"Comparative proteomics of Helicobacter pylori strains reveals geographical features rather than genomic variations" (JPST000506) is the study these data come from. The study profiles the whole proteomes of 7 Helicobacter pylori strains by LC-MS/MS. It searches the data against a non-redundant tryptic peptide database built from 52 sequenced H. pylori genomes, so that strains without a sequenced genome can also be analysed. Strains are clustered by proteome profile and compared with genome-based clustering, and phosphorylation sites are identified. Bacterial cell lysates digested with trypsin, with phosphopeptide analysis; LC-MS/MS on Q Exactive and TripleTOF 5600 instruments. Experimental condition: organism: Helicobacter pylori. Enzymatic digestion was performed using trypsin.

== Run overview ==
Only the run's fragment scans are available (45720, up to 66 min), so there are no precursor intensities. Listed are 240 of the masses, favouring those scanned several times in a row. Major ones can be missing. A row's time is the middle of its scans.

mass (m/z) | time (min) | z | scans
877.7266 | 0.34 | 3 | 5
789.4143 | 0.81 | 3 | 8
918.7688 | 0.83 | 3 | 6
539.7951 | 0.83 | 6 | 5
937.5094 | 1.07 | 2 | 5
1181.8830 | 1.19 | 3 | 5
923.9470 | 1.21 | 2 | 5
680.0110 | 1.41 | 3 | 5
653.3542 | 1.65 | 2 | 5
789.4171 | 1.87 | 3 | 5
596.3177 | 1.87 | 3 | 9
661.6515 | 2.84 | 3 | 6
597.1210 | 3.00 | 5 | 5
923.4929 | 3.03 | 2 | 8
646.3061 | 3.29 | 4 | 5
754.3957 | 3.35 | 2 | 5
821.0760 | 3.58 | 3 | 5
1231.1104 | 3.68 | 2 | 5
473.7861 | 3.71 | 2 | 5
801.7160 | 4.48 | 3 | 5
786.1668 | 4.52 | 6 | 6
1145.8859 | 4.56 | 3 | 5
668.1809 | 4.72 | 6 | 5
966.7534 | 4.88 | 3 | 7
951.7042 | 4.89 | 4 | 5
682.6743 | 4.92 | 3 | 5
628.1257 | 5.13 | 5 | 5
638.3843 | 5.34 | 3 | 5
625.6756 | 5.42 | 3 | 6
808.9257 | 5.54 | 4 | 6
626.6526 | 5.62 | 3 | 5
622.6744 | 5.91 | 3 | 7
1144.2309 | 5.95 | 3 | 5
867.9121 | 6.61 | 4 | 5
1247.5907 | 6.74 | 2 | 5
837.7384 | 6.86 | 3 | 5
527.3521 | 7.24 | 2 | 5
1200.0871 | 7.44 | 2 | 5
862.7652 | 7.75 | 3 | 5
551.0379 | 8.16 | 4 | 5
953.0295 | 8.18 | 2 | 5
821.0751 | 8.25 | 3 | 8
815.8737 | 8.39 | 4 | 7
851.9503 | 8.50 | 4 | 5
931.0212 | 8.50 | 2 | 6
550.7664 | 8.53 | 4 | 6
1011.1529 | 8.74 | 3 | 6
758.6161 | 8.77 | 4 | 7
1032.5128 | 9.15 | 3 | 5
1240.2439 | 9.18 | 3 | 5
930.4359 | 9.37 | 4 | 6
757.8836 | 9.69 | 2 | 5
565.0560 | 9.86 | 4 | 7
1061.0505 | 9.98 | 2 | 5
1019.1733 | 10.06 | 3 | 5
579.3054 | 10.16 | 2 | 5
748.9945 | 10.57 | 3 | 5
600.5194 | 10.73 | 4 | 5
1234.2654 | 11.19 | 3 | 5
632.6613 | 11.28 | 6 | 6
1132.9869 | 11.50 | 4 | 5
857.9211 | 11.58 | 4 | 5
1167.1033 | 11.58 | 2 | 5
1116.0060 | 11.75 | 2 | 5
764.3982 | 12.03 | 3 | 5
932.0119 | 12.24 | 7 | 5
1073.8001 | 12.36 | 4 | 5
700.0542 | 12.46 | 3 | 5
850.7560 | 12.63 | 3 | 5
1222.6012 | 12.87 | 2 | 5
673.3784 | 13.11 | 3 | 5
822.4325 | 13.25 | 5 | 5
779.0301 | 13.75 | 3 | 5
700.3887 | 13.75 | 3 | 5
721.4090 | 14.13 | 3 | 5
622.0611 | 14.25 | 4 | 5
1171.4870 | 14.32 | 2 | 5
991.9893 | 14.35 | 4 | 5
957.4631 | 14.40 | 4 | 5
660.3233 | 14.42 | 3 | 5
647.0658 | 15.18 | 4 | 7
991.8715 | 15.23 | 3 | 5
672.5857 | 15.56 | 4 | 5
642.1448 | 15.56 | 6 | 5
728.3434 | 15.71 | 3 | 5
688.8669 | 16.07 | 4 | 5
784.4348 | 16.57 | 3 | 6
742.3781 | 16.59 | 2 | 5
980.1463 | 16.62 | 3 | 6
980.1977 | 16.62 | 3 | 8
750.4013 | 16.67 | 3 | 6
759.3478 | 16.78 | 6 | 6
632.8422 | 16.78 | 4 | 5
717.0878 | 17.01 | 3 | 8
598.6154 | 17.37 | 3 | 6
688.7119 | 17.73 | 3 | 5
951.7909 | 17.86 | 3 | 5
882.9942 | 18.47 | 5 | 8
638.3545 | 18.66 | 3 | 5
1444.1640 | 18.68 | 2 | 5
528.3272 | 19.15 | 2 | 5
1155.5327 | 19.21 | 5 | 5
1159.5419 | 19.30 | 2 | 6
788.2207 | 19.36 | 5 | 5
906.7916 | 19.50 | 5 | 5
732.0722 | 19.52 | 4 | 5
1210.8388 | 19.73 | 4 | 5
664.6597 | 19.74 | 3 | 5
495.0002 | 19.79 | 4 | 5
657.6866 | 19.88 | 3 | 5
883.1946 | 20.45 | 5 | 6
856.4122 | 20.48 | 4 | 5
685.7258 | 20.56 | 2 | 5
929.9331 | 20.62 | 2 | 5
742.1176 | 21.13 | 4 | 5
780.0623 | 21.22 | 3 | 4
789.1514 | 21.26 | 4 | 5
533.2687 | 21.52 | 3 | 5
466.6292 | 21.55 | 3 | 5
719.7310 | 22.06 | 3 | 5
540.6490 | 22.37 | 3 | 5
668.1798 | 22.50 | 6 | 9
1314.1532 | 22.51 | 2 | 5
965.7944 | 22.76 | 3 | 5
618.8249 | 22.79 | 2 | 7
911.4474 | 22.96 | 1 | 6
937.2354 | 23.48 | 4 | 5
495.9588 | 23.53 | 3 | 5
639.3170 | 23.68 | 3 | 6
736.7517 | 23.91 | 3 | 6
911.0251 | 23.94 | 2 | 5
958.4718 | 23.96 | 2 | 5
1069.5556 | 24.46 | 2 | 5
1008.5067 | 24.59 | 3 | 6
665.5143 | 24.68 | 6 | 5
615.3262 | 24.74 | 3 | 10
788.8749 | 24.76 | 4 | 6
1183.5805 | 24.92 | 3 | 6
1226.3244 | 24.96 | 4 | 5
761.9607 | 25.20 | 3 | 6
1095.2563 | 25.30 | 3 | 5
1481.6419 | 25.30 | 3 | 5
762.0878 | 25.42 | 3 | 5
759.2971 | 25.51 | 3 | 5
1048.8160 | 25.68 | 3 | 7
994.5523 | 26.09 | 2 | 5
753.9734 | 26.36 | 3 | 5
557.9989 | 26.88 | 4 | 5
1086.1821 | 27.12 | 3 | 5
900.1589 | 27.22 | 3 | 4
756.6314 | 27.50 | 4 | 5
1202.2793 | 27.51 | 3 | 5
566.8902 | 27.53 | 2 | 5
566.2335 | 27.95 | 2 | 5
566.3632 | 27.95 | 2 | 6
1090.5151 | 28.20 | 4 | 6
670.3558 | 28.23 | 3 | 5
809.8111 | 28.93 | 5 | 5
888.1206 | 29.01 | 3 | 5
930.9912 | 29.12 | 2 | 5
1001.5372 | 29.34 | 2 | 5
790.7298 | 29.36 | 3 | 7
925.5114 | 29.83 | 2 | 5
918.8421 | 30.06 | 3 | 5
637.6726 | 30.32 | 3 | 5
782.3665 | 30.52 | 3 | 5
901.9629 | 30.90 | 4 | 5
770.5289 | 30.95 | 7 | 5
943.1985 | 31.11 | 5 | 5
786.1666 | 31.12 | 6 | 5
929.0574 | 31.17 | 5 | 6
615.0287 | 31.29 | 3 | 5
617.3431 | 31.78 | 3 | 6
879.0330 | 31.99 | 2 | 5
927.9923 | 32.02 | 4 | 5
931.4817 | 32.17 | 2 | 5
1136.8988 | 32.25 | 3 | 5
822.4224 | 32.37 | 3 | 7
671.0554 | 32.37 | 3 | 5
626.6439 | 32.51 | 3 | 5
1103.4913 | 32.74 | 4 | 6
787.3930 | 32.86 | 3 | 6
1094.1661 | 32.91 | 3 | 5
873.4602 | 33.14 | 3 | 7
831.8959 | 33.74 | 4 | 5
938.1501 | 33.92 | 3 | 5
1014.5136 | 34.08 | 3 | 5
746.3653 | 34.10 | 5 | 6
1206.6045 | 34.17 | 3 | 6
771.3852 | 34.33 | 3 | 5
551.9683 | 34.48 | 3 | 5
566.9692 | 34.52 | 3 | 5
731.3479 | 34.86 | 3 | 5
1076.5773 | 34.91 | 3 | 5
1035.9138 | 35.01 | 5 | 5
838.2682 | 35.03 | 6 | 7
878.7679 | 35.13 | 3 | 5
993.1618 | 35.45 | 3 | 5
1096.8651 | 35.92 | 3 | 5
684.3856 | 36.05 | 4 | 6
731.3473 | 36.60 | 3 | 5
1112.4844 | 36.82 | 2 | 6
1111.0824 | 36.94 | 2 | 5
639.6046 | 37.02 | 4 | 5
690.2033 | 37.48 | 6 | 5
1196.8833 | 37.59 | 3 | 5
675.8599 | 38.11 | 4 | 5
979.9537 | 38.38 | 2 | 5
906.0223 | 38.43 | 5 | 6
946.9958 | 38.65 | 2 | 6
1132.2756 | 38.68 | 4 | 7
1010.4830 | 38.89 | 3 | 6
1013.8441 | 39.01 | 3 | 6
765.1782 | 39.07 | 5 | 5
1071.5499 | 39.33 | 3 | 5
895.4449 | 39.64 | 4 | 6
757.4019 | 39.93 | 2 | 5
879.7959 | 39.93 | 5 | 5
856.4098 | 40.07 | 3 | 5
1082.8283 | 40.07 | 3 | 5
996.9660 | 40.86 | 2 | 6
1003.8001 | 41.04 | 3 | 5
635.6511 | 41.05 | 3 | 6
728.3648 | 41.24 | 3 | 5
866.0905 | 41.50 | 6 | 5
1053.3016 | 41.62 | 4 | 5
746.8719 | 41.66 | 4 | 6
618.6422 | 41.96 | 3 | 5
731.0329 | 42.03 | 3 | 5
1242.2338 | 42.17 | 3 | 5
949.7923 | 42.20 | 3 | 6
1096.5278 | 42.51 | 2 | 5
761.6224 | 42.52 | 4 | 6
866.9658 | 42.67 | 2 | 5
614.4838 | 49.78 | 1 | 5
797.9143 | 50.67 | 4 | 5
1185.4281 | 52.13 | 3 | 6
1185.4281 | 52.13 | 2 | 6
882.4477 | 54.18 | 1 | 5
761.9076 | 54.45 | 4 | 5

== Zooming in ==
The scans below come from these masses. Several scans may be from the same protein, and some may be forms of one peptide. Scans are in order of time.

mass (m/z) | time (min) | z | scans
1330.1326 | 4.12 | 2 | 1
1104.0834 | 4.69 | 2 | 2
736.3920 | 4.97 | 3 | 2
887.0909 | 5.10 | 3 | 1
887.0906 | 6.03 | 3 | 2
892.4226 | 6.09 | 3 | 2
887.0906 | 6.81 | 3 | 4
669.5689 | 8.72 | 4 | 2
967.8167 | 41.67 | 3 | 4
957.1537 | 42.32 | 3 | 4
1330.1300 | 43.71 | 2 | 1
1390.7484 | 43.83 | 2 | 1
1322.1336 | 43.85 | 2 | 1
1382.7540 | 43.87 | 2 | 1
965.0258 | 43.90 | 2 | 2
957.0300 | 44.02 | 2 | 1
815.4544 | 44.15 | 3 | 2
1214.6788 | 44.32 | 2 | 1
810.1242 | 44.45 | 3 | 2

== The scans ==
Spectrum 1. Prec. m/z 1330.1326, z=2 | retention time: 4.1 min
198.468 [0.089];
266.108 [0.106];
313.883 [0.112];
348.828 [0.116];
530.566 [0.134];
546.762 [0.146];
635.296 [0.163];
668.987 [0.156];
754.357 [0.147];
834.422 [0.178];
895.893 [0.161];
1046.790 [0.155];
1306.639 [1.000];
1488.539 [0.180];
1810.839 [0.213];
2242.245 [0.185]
Peptide: ITNEMFIQM[Oxidation]TQPIFDSLMNVDR (prob. 55%)
Fragment annotation: 1306.639 y11; 1810.839 y15; 834.422 y7

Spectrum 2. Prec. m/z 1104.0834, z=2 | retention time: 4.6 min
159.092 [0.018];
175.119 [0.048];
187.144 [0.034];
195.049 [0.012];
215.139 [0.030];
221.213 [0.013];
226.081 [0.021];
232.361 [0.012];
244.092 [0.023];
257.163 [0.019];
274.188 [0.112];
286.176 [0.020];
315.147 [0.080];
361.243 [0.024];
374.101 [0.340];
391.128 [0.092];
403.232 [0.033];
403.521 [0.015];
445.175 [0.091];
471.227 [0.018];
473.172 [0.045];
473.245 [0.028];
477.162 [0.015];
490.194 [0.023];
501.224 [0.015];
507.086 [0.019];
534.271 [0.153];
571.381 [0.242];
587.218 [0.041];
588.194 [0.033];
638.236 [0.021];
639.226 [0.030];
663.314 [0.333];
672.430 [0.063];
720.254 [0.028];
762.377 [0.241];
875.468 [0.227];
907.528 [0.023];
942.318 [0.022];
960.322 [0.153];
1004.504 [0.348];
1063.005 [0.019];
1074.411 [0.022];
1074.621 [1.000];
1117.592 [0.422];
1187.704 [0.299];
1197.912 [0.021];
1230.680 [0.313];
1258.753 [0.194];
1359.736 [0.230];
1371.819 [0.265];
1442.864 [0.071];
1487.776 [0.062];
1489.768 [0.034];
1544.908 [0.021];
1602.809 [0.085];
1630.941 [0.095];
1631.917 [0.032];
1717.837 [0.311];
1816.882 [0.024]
Peptide: WAGMMSTALALPASFTPLTLK (prob. 98%)
Fragment annotation: 1074.621 y10; 1187.704 y11; 1371.819 y13; 571.381 y5; 1258.753 y12; 1630.941 y16; 315.147 b3; 1442.864 y14; 672.430 y6; 361.243 y3; 286.176 int(TAL); 159.092 imm W
Probably mixed in: QDM[Oxidation]VDDQELLELVEMEVR (2+), giving 175.119 y1; 244.092 b2; 274.188 y2; 391.128 b3; 403.232 y3; 490.194 b4; 534.271 y4; 663.314 y5; 720.254 b6; 762.377 y6; 875.468 y7; 1004.504 y8; 1117.592 y9; 1230.680 y10; 1487.776 y12; 1602.809 y13; 1717.837 y14

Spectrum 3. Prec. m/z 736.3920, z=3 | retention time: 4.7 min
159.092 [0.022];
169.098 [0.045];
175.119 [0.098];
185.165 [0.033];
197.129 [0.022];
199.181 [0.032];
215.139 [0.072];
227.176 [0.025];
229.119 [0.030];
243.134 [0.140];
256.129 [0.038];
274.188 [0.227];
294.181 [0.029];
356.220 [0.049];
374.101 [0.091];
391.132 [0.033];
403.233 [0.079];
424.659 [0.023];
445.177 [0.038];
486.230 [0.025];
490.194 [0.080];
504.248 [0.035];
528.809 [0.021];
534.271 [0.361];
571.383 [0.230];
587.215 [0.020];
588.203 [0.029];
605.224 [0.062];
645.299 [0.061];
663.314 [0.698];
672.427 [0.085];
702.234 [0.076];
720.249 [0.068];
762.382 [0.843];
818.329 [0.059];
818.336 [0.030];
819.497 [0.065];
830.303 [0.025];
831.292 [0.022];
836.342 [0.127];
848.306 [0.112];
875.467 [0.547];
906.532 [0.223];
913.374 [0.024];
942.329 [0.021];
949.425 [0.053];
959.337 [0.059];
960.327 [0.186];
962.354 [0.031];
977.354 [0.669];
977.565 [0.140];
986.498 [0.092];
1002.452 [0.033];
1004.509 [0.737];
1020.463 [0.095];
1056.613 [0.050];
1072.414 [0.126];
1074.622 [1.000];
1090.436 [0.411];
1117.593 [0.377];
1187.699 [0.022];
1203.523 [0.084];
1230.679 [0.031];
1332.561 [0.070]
Same neutral mass as scan 2, at another charge and at about the same time. Shared peaks include that scan's y5, y6, y10 and y11.
Peptide: WAGMMSTALALPASFTPLTLK (prob. 50%) or WAGMMSATLALPASFTPLTLK (prob. 35%)
The fragments do not clearly separate these candidates.
Fragment annotation, taking the likeliest candidate: 1074.622 y10; 571.383 y5; 906.532 y8; 977.565 y9; 836.342 b8; 1020.463 b10; 672.427 y6; 819.497 y7; 818.329 b8-H2O; 949.425 b9; 1056.613 y10-H2O; 256.129 int(PAS); 504.248 int(PASFT); 1002.452 b10-H2O; 159.092 imm W; 1187.699 y11; 528.809 y10-H2O++
Probably mixed in: QDM[Oxidation]VDDQELLELVEMEVR (3+), giving 175.119 y1; 274.188 y2; 403.233 y3; 490.194 b4; 534.271 y4; 605.224 b5; 663.314 y5; 720.249 b6; 762.382 y6; 848.306 b7; 875.467 y7; 977.354 b8; 1004.509 y8; 1090.436 b9; 1117.593 y9; 1203.523 b10; 1230.679 y10; 1332.561 b11

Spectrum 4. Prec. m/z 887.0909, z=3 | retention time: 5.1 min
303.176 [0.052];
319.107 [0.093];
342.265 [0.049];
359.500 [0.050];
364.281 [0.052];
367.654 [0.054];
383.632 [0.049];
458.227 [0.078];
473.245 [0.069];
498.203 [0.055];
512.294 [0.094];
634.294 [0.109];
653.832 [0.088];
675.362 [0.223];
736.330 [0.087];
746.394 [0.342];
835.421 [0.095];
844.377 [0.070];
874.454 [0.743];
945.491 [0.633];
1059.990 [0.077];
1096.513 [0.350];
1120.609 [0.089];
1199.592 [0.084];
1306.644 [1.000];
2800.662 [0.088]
Peptide: ITNEMFIQM[Oxidation]TQPIFDSLMNVDR (prob. 55%)
Fragment annotation: 1306.644 y11; 1096.513 y9; 634.294 y5; 653.832 y11++; 736.330 b6; 458.227 b4
Probably mixed in: M[Oxidation]GNANM[Oxidation]IDSMIHDGLWDAFNDYHMGITADNVAQAYHISR (5+), giving 319.107 b3; 512.294 y4; 675.362 y5; 746.394 y6; 874.454 y7; 945.491 y8

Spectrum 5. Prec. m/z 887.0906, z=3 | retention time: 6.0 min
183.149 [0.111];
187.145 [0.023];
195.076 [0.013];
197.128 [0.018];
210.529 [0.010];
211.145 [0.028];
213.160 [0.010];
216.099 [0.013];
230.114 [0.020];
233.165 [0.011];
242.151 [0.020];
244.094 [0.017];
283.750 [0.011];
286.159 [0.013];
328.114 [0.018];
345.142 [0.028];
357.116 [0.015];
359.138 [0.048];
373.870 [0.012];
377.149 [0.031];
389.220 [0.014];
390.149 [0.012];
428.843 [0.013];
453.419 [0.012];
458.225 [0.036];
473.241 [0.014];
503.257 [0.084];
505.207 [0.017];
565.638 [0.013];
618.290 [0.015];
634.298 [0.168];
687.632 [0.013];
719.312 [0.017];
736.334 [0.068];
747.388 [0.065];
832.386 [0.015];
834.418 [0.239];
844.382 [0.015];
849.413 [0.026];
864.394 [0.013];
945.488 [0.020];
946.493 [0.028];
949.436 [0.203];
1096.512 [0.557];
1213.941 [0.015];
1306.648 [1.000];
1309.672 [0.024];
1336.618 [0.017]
Peptide: ITNEMFIQM[Oxidation]TQPIFDSLMNVDR (prob. 99%)
Fragment annotation: 1306.648 y11; 1096.512 y9; 834.418 y7; 949.436 y8; 634.298 y5; 183.149 int(PI-CO); 503.257 y4; 736.334 b6; 747.388 y6; 359.138 int(QM[Oxidation]T-H2O); 458.225 b4; 377.149 int(QM[Oxidation]T); 345.142 int(TNE); 211.145 int(PI); 849.413 b7; 187.145 a2; 230.114 int(TQ); 242.151 int(IQ); 197.128 b2-H2O; 244.094 int(NE); 505.207 int(QM[Oxidation]TQ); 719.312 b6-NH3; 832.386 b7-NH3; 473.241 int(PIFD); 389.220 int(FIQ); 216.099 int(TN)

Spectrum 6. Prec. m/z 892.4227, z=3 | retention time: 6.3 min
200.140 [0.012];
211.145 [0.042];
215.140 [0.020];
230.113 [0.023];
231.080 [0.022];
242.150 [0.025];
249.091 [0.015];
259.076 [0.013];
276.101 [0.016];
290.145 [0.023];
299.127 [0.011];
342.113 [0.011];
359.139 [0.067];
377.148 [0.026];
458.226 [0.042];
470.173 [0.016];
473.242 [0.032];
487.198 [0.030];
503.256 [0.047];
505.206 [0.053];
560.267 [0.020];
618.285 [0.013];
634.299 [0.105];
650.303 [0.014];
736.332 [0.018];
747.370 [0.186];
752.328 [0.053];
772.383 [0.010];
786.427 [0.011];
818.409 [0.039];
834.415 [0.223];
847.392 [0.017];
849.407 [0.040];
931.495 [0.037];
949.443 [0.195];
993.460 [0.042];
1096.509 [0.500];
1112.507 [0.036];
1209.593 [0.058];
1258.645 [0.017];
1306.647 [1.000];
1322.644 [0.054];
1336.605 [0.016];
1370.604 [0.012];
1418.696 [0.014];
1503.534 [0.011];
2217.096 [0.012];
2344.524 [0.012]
Against scan 5, the neutral mass is about 16.00 Da heavier. Recurring here: that scan's b4, y4, y5, y7, y8, y9 and y11. Shifted by that mass: that scan's b6 to 752.328.
Peptide: ITNEM[Oxidation]FIQM[Oxidation]TQPIFDSLMNVDR (prob. 98%)
Fragment annotation: 1306.647 y11; 1096.509 y9; 834.415 y7; 949.443 y8; 747.370 y6; 634.299 y5; 359.139 int(QM[Oxidation]T-H2O); 1209.593 y10; 752.328 b6; 505.206 int(QM[Oxidation]TQ); 503.256 y4; 993.460 b8; 458.226 b4; 211.145 int(PI); 473.242 int(PIFD); 377.148 int(QM[Oxidation]T); 242.150 int(IQ); 290.145 y2; 230.113 int(TQ); 231.080 int(M[Oxidation]T-H2O); 215.140 b2; 560.267 int(PIFDS); 847.392 b7-H2O; 276.101 int(QM[Oxidation]); 249.091 int(M[Oxidation]T)

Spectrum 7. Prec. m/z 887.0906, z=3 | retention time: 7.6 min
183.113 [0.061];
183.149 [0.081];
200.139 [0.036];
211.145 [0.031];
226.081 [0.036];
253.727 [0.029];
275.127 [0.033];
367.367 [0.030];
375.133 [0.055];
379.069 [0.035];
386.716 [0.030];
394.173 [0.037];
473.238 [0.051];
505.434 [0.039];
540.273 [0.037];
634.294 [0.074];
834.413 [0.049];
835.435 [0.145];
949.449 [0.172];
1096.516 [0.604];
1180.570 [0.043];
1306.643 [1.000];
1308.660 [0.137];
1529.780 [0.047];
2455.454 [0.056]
Peptide: ITNEM[Oxidation]FIQMTQPIFDSLMNVDR (prob. 30%) or ITNEMFIQM[Oxidation]TQPIFDSLMNVDR (prob. 25%)
The doubt is over which residue is modified.
Fragment annotation, taking the likeliest candidate: 1306.643 y11; 1096.516 y9; 949.449 y8; 183.149 int(PI-CO); 634.294 y5; 473.238 int(PIFD); 834.413 y7; 211.145 int(PI)

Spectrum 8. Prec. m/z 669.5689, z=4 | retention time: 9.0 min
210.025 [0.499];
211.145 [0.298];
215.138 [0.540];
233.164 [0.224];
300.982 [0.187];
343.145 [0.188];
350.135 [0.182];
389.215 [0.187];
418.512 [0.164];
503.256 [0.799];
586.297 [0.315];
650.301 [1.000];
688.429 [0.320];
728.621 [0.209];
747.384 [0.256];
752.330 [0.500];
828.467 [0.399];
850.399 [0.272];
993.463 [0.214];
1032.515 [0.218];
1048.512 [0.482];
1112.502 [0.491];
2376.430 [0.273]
The same neutral mass as scan 6, at another charge, but 3 min later. A modification may sit on another residue here, which would move the fragments between the two sites. The peaks in common include scan 6's b2, b6, b8 and y4.
Peptide: ITNEM[Oxidation]FIQMTQPIFDSLM[Oxidation]NVDR (prob. 75%) or ITNEM[Oxidation]FIQMTQPIYDSLMNVDR (prob. 10%)
The fragments do not clearly separate these candidates.
Fragment annotation, taking the likeliest candidate: 650.301 y5; 503.256 y4; 215.138 b2; 752.330 b6; 1112.502 y9; 586.297 y5-CH4SO; 211.145 int(PI); 850.399 y7; 993.463 b8; 389.215 y3; 350.135 int(FDS)

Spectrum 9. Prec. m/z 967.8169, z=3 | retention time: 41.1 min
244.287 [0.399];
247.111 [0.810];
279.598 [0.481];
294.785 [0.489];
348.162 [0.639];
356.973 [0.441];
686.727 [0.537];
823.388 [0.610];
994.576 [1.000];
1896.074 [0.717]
Peptide: VM[Oxidation]TQEETGQTLIGGM[Oxidation]GELHLEIIVDR (prob. 60%)
Fragment annotation: 994.576 y8; 247.111 b2; 348.162 b3

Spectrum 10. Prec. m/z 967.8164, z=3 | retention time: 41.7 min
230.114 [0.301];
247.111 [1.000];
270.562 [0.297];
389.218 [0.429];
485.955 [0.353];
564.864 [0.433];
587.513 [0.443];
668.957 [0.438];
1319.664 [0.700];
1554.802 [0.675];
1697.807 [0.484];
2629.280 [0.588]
Peptide: VM[Oxidation]TQEETGQTLIGGM[Oxidation]GELHLEIIVDR (prob. 60%)
Fragment annotation: 247.111 b2; 1319.664 y24-NH3++; 1554.802 y14; 389.218 y3; 230.114 int(TQ)

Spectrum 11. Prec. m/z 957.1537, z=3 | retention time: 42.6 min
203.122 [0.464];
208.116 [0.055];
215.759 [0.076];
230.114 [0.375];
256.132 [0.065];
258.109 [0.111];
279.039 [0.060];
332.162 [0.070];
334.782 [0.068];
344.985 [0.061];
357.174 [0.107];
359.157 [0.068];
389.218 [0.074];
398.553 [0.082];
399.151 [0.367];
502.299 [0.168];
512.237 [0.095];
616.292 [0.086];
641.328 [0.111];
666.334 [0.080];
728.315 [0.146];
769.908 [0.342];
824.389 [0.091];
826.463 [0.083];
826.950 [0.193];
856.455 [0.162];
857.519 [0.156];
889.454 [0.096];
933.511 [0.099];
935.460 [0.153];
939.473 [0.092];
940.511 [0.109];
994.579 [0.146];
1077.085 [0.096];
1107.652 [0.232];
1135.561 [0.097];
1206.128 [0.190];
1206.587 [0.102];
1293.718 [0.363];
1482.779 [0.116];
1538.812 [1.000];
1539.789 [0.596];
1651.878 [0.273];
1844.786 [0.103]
Peptide: VMTQEETGQTLIGGMGELHLEIIVDR (prob. 90%)
Fragment annotation: 1538.812 y14; 203.122 a2; 230.114 int(TQ); 1293.718 y11; 769.908 y14++; 1651.878 y15; 1107.652 y9; 502.299 y4; 857.519 y7; 994.579 y8; 258.109 int(QE); 933.511 y17++; 389.218 y3; 332.162 b3; 359.157 int(TQE)

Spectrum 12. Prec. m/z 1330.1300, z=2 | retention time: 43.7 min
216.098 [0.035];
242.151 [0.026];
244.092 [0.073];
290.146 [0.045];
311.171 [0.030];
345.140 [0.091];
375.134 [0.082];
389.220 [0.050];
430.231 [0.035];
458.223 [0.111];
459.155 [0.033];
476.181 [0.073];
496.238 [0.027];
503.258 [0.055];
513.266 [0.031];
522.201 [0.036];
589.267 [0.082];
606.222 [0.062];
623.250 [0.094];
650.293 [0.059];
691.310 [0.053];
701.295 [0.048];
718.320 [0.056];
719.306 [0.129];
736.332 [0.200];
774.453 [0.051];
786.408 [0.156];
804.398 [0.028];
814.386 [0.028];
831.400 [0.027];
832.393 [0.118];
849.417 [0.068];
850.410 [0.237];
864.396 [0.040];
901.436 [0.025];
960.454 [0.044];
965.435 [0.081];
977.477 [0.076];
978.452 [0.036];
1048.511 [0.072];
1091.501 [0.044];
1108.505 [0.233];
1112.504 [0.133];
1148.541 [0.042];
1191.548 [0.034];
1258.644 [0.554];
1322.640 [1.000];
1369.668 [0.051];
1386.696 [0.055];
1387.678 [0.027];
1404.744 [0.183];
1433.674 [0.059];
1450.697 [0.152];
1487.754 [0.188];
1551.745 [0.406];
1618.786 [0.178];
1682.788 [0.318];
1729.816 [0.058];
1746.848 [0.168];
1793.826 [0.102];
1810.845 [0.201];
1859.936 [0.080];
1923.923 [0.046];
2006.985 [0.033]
Same neutral mass as scan 5, at another charge, but 38 min later. A modification may sit on another residue here, which would move the fragments between the two sites. The peaks in common include scan 5's b4, b6, b7 and y4.
Peptide: ITNEMFIQMTQPIFDSLM[Oxidation]NVDR (prob. 99%)
Fragment annotation: 1322.640 y11; 1258.644 y11-CH4SO; 1551.745 y13; 1682.788 y14; 850.410 y7; 1810.845 y15; 736.332 b6; 1487.754 y13-CH4SO; 1618.786 y14-CH4SO; 1746.848 y15-CH4SO; 786.408 y7-CH4SO; 1450.697 y12; 1112.504 y9; 719.306 b6-NH3; 832.393 b7-NH3; 458.223 b4; 1793.826 y15-NH3; 345.140 int(TNE); 375.134 int(NEM); 589.267 b5; 965.435 y8; 1859.936 y16-CH4SO; 977.477 b8; 244.092 int(NE); 476.181 int(TNEM); 1048.511 y9-CH4SO; 849.417 b7; 1433.674 y12-NH3; 650.293 y5; 718.320 b6-H2O; 1386.696 y12-CH4SO; 503.258 y4; 389.220 int(FIQ); 1923.923 y16; 290.146 y2; 960.454 b8-NH3; 522.201 int(NEMF); 216.098 int(TN); 430.231 a4; 1191.548 b10-H2O; 311.171 b3-H2O; 831.400 b7-H2O; 242.151 int(IQ); 901.436 y8-CH4SO

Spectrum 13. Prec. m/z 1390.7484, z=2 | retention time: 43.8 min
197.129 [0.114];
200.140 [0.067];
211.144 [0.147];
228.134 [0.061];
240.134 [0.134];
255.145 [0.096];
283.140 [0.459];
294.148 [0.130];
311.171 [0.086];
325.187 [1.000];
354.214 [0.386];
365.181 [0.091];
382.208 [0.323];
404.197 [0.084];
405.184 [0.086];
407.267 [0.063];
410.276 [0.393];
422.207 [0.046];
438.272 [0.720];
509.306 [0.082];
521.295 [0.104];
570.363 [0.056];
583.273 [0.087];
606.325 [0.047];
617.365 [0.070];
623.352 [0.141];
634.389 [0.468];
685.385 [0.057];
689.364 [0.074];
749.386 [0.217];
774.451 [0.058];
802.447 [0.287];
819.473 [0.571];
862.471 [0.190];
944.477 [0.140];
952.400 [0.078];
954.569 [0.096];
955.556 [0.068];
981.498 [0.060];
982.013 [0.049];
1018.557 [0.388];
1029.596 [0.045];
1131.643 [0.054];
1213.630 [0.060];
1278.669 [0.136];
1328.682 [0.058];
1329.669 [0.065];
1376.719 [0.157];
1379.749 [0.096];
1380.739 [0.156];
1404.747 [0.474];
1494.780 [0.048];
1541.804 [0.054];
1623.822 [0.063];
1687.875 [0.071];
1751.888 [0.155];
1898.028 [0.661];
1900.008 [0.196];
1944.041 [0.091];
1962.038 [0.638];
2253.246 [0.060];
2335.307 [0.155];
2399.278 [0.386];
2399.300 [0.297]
Peptide: ANPVPINIPIGAEDTFIGVIDLVQM[Oxidation]K (prob. 99%)
Fragment annotation: 325.187 int(PIN); 438.272 int(PINI); 1898.028 y18-CH4SO; 1962.038 y18; 819.473 b8; 634.389 int(PVPINI); 283.140 b3; 1018.557 y9; 354.214 a4; 2399.278 y22; 382.208 b4; 802.447 b8-NH3; 749.386 y6; 862.471 y7; 1751.888 y16; 294.148 y2; 255.145 a3; 1379.749 y12; 365.181 b4-NH3; 583.273 int(PIGAED); 311.171 int(NPV); 405.184 y3-NH3; 404.197 y3-H2O; 689.364 b7-NH3; 407.267 int(PVPI); 1623.822 y14; 685.385 y6-CH4SO; 570.363 y5-CH4SO; 1131.643 y10; 1494.780 y13; 422.207 y3

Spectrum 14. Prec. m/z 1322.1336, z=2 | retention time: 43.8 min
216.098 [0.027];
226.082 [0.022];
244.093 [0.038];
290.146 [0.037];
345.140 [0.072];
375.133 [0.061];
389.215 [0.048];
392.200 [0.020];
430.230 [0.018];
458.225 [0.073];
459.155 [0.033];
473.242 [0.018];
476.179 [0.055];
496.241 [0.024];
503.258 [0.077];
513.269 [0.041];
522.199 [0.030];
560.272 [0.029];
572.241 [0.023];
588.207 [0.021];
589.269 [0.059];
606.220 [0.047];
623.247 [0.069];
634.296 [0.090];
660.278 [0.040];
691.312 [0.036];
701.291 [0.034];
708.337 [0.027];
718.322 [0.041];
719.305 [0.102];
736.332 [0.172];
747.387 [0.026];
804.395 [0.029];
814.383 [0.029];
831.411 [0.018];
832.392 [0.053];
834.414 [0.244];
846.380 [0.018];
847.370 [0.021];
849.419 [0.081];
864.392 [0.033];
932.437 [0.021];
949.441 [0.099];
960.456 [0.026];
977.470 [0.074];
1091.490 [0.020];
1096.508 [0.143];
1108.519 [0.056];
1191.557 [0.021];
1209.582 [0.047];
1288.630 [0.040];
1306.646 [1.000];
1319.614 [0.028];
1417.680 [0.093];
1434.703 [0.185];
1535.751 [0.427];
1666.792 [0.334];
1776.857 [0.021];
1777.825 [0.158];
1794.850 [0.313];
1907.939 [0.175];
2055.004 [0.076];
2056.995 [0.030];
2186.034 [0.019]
Against scan 12, the neutral mass is about 15.99 Da lighter. Recurring here: scan 12's b4, b5, b6, b7, b8, y2 and y4. Moved by the same mass: scan 12's y5 to 634.296, y7 to 834.414, y8 to 949.441, y9 to 1096.508, y11 to 1306.646.
Peptide: ITNEMFIQMTQPIFDSLMNVDR (prob. 99%)
Fragment annotation: 1306.646 y11; 1535.751 y13; 1666.792 y14; 1794.850 y15; 834.414 y7; 1907.939 y16; 736.332 b6; 1777.825 y15-NH3; 1096.508 y9; 719.305 b6-NH3; 949.441 y8; 1417.680 y12-NH3; 634.296 y5; 849.419 b7; 503.258 y4; 2055.004 y17; 977.470 b8; 458.225 b4; 345.140 int(TNE); 375.133 int(NEM); 589.269 b5; 1108.519 b9; 476.179 int(TNEM); 832.392 b7-NH3; 389.215 y3; 718.322 b6-H2O; 1288.630 y11-H2O; 244.093 int(NE); 290.146 y2; 522.199 int(NEMF); 560.272 int(PIFDS); 1319.614 b11-H2O; 708.337 a6; 216.098 int(TN); 747.387 y6; 960.456 b8-NH3; 572.241 b5-NH3; 226.082 int(NE-H2O); 1191.557 b10-H2O; 1776.857 y15-H2O; 1091.490 b9-NH3; 392.200 int(MFI); 2186.034 y18; 430.230 a4; 473.242 int(PIFD); 831.411 b7-H2O

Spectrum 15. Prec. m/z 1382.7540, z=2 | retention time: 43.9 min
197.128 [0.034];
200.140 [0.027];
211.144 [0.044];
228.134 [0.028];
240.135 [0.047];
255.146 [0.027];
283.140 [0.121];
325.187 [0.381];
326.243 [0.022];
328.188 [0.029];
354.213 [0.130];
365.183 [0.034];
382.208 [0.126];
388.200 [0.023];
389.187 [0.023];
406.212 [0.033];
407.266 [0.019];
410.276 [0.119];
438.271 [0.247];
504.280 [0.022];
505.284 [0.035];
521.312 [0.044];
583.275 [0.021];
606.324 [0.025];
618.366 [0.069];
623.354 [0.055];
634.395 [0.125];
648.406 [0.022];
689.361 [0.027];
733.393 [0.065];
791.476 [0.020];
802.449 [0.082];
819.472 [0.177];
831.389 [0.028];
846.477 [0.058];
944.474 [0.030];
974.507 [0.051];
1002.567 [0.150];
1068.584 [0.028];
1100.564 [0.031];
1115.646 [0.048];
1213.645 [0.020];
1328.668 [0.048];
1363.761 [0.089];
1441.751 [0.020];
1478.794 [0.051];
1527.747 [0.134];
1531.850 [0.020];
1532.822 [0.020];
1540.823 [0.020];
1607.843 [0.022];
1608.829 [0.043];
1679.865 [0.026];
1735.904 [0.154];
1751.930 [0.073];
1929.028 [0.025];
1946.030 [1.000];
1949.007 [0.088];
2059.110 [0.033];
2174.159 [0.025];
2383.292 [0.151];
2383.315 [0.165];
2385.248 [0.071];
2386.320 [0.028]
Relative to scan 13, the neutral mass is about 15.99 Da lighter. The peaks in common include that scan's b3, b4 and b8. Moved by the same mass: that scan's y3 to 406.212, y6 to 733.393, y7 to 846.477, y9 to 1002.567, y10 to 1115.646.
Peptide: ANPVPINIPIGAEDTFIGVIDLVQMK (prob. 99%)
Fragment annotation: 1946.030 y18; 325.187 int(PIN); 438.271 int(PINI); 819.472 b8; 1735.904 y16; 2383.292 y22; 1002.567 y9; 354.213 a4; 382.208 b4; 634.395 int(PVPINI); 283.140 b3; 1363.761 y12; 802.449 b8-NH3; 618.366 y5; 733.393 y6; 846.477 y7; 1478.794 y13; 1115.646 y10; 521.312 int(PVPIN); 211.144 int(PI); 505.284 y4; 197.128 int(PV); 365.183 b4-NH3; 2059.110 y19; 406.212 y3; 328.188 int(VID); 228.134 int(IN); 255.146 a3; 689.361 b7-NH3; 200.140 int(IN-CO); 388.200 y3-H2O; 389.187 y3-NH3; 648.406 int(PINIPI); 1607.843 y14; 583.275 int(PIGAED); 791.476 a8; 407.266 int(PVPI)

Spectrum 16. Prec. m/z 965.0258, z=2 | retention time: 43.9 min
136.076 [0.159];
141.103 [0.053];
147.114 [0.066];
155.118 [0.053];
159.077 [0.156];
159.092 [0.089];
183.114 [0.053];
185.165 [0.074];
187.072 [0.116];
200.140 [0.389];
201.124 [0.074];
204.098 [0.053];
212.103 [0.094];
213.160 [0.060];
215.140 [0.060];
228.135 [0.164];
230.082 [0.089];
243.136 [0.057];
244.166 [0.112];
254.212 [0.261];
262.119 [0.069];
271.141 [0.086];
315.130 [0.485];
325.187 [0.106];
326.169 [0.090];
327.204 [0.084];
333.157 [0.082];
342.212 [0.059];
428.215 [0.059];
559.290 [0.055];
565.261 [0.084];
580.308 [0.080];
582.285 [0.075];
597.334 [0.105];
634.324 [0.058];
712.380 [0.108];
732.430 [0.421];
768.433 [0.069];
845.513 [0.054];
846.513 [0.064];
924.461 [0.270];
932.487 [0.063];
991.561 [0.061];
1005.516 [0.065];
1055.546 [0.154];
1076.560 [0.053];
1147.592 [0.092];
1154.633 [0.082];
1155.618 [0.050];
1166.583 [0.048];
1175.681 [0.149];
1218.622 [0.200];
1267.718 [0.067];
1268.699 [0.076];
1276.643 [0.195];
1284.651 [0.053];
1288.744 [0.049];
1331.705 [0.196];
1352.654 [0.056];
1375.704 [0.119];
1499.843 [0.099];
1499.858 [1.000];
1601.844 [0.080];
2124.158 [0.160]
Peptide: NIVGNVLYYLM[Oxidation]FGALPK selected as M+1 (prob. 80%)
Fragment annotation: 200.140 a2; 1218.622 y10; 1331.705 y11; 228.135 b2; 136.076 imm Y; 1055.546 y9; 244.166 y2; 597.334 b6; 271.141 int(VGN); 327.204 b3; 1154.633 y10-CH4SO; 1601.844 y14; 580.308 b6-NH3; 1267.718 y11-CH4SO; 147.114 y1; 991.561 y9-CH4SO

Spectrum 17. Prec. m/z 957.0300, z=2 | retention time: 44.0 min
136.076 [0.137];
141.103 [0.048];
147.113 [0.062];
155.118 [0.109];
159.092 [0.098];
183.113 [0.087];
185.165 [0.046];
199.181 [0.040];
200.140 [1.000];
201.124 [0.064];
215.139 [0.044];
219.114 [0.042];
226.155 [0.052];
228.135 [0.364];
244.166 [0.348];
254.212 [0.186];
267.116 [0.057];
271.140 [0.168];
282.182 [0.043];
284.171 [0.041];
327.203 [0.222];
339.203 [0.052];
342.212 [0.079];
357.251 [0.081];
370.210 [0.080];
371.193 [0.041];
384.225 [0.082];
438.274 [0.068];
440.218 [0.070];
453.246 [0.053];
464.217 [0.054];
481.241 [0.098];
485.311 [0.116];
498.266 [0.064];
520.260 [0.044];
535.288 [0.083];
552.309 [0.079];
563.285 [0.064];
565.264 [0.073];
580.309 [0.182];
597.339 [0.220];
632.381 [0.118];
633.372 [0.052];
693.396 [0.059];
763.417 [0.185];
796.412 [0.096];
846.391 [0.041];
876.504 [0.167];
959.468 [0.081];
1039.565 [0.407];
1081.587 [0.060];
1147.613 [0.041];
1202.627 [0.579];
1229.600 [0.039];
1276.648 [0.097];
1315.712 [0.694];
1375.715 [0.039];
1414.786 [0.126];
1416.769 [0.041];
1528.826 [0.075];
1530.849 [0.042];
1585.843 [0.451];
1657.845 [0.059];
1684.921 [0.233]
Peptide: NIVGNVLYYLMFGALPK selected as M+1 (prob. 99%)
Fragment annotation: 200.140 a2; 1315.712 y11; 1202.627 y10; 1585.843 y14; 1039.565 y9; 228.135 b2; 244.166 y2; 1684.921 y15; 327.203 b3; 597.339 b6; 763.417 y7; 580.309 b6-NH3; 271.140 int(VGN); 876.504 y8; 136.076 imm Y; 1414.786 y12; 632.381 y6; 485.311 y5; 481.241 b5-NH3; 384.225 b4; 357.251 y3; 370.210 int(VGNV); 1528.826 y13; 440.218 int(LYY); 498.266 b5; 147.113 y1; 693.396 b7-NH3; 339.203 int(GALP); 226.155 y2-H2O; 282.182 int(ALP)

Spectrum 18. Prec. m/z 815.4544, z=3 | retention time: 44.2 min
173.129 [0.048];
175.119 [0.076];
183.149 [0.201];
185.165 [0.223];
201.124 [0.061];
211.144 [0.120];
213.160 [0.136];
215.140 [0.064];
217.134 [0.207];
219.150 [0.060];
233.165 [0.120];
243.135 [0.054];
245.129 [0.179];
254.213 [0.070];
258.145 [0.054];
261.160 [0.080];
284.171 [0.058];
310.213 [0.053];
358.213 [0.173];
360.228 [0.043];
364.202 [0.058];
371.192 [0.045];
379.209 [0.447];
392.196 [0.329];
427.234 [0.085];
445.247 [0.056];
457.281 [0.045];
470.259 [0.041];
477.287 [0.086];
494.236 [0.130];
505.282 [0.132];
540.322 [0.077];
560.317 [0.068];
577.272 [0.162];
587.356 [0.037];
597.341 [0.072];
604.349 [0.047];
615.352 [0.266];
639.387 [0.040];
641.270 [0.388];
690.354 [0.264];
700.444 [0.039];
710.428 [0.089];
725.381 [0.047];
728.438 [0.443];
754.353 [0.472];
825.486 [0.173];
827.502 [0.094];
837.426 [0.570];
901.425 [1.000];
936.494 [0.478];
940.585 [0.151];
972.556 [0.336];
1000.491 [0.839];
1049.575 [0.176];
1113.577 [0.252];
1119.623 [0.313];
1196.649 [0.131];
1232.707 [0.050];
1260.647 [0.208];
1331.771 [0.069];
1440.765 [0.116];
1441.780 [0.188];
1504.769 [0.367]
Peptide: VLPIFSIGIPFFIVFLM[Oxidation]DGFR (prob. 50%) or VLPLFSIGIPFFIVFLM[Oxidation]DGFR (prob. 50%)
Leucine and isoleucine cannot be told apart here.
Fragment annotation, taking the likeliest candidate: 901.425 y7; 1000.491 y8; 837.426 y7-CH4SO; 936.494 y8-CH4SO; 754.353 y6; 379.209 y3; 641.270 y5; 1504.769 y12; 392.196 int(PFF); 615.352 int(PIFSIG); 690.354 y6-CH4SO; 1113.577 y9; 185.165 a2; 1260.647 y10; 217.134 int(PF-CO); 183.149 int(LP-CO); 1441.780 y12-CH4SO iso1; 245.129 int(PF); 1049.575 y9-CH4SO; 358.213 int(PIF); 577.272 y5-CH4SO; 940.585 b9; 213.160 b2; 505.282 int(IPFF); 1196.649 y10-CH4SO; 494.236 y4; 211.144 int(LP); 233.165 int(IF-CO); 1440.765 y12-CH4SO; 827.502 b8; 261.160 int(IF); 175.119 y1; 1331.771 b12; 201.124 int(SI); 445.247 int(PIFS); 258.145 int(SIG); 310.213 b3; 173.129 int(SI-CO); 604.349 int(PFFIV); 360.228 int(FIV); 639.387 b6-H2O

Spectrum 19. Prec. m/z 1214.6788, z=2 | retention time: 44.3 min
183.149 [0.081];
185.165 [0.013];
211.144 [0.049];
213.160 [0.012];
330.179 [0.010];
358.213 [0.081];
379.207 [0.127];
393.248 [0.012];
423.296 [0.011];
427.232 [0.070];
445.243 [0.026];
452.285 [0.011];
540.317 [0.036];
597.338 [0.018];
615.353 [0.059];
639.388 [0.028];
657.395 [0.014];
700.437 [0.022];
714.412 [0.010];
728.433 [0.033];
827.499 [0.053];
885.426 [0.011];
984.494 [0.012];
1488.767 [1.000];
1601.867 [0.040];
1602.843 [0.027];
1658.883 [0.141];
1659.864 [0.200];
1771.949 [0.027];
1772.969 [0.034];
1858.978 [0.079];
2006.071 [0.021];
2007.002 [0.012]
Peptide: VLPIFSIGIPFFIVFLMDGFR (prob. 50%) or VLPLFSIGIPFFIVFLMDGFR (prob. 50%)
Leucine and isoleucine cannot be told apart here.
Fragment annotation, taking the likeliest candidate: 1488.767 y12; 1658.883 y14; 379.207 y3; 183.149 int(LP-CO); 358.213 int(PIF); 1858.978 y16; 827.499 b8; 211.144 int(LP); 1601.867 y13; 639.388 b6-H2O; 1771.949 y15; 445.243 int(PIFS); 2006.071 y17; 657.395 b6; 185.165 a2; 984.494 y8; 213.160 b2; 885.426 y7; 423.296 b4

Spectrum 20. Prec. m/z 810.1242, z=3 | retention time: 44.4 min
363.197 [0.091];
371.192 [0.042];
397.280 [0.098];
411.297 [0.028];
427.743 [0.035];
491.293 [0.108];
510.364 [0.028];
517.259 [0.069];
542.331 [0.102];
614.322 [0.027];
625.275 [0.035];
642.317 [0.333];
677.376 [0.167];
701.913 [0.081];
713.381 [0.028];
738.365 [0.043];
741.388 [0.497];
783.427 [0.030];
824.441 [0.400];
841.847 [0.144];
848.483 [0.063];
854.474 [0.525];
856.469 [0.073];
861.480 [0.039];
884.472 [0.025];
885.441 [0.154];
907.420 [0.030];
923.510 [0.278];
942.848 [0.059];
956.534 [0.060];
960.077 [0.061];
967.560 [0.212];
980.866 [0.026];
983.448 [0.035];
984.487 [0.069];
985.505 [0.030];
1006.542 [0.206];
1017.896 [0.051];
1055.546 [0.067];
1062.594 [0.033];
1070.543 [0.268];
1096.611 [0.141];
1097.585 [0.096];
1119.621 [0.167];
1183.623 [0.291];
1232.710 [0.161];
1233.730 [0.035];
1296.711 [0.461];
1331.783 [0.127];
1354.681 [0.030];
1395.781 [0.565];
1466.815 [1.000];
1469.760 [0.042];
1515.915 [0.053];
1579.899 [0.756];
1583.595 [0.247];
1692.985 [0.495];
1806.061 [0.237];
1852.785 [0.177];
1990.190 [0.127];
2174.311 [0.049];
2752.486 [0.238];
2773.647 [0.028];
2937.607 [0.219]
Peptide: VLPIFSIGIPFFIVFLMDGFR (prob. 45%) or VLPLFSIGIPFFIVFLMDGFR (prob. 45%)
Leucine and isoleucine cannot be told apart here.
Fragment annotation, taking the likeliest candidate: 885.441 y7; 1331.783 b12; 1097.585 y9; 984.487 y8; 738.365 y6; 625.275 y5; 614.322 y10-NH3++

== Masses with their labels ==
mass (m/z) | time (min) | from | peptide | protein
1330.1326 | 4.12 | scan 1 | ITNEMFIQM[Oxidation]TQPIFDSLMNVDR (uncertain) | a variant or close relative of Tumor necrosis factor alpha-inducing protein (A0A1A9HEG3), if the peptide is right
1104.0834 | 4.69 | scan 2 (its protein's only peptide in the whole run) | WAGMMSTALALPASFTPLTLK | Ni/Fe hydrogenase (A0A1Q9J9Y9) (rests on one peptide)
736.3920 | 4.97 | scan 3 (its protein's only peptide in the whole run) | WAGMMSTALALPASFTPLTLK (uncertain) | Ni/Fe hydrogenase (A0A1Q9J9Y9), if the peptide is right (rests on one peptide)
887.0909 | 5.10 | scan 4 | ITNEMFIQM[Oxidation]TQPIFDSLMNVDR (uncertain) | a variant or close relative of Tumor necrosis factor alpha-inducing protein (A0A1A9HEG3), if the peptide is right
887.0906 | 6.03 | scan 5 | ITNEMFIQM[Oxidation]TQPIFDSLMNVDR | a variant or close relative of Tumor necrosis factor alpha-inducing protein (A0A1A9HEG3)
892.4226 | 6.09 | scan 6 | ITNEM[Oxidation]FIQM[Oxidation]TQPIFDSLMNVDR | a variant or close relative of Tumor necrosis factor alpha-inducing protein (A0A1A9HEG3)
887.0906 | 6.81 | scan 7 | ITNEM[Oxidation]FIQMTQPIFDSLMNVDR (only a guess) | a variant or close relative of Tumor necrosis factor alpha-inducing protein (A0A1A9HEG3), if the peptide is right
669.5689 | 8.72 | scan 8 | ITNEM[Oxidation]FIQMTQPIFDSLM[Oxidation]NVDR (uncertain) | a variant or close relative of Tumor necrosis factor alpha-inducing protein (A0A1A9HEG3), if the peptide is right
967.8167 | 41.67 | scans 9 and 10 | VM[Oxidation]TQEETGQTLIGGM[Oxidation]GELHLEIIVDR (uncertain) | fusA, if the peptide is right
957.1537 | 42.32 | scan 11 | VMTQEETGQTLIGGMGELHLEIIVDR | fusA
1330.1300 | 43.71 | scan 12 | ITNEMFIQMTQPIFDSLM[Oxidation]NVDR | a variant or close relative of Tumor necrosis factor alpha-inducing protein (A0A1A9HEG3)
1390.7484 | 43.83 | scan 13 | ANPVPINIPIGAEDTFIGVIDLVQM[Oxidation]K | fusA
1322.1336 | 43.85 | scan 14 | ITNEMFIQMTQPIFDSLMNVDR | a variant or close relative of Tumor necrosis factor alpha-inducing protein (A0A1A9HEG3)
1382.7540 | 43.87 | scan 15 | ANPVPINIPIGAEDTFIGVIDLVQMK | fusA
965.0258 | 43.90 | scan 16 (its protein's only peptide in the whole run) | NIVGNVLYYLM[Oxidation]FGALPK selected as M+1 (uncertain) | Ni/Fe hydrogenase (A0A1Q9J9Y9), if the peptide is right (rests on one peptide)
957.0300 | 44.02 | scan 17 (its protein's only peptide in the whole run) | NIVGNVLYYLMFGALPK selected as M+1 | Ni/Fe hydrogenase (A0A1Q9J9Y9) (rests on one peptide)
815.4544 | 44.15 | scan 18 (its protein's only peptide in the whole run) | VLPIFSIGIPFFIVFLM[Oxidation]DGFR (I or L uncertain) | L-lactate permease (A0AAE7ANG0) (rests on one peptide)
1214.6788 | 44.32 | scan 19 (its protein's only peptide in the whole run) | VLPIFSIGIPFFIVFLMDGFR (I or L uncertain) | L-lactate permease (A0AAE7ANG0) (rests on one peptide)
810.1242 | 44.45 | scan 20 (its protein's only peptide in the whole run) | VLPIFSIGIPFFIVFLMDGFR (I or L uncertain) | L-lactate permease (A0AAE7ANG0) (rests on one peptide)

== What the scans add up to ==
- Scans 2 and 17: 2 peptides of Ni/Fe hydrogenase (BIZ48_03020, A0A1Q9J9Y9). These scans cover residues 48-68 and 224-240 of its 384 residues. Scans 3 and 16 may belong here too.
- Scans 11, 13 and 15: 2 peptides of Elongation factor G (fusA, P56002). These scans cover residues 157-182 and 439-464 of its 692 residues. Scans 9 and 10 may belong here too.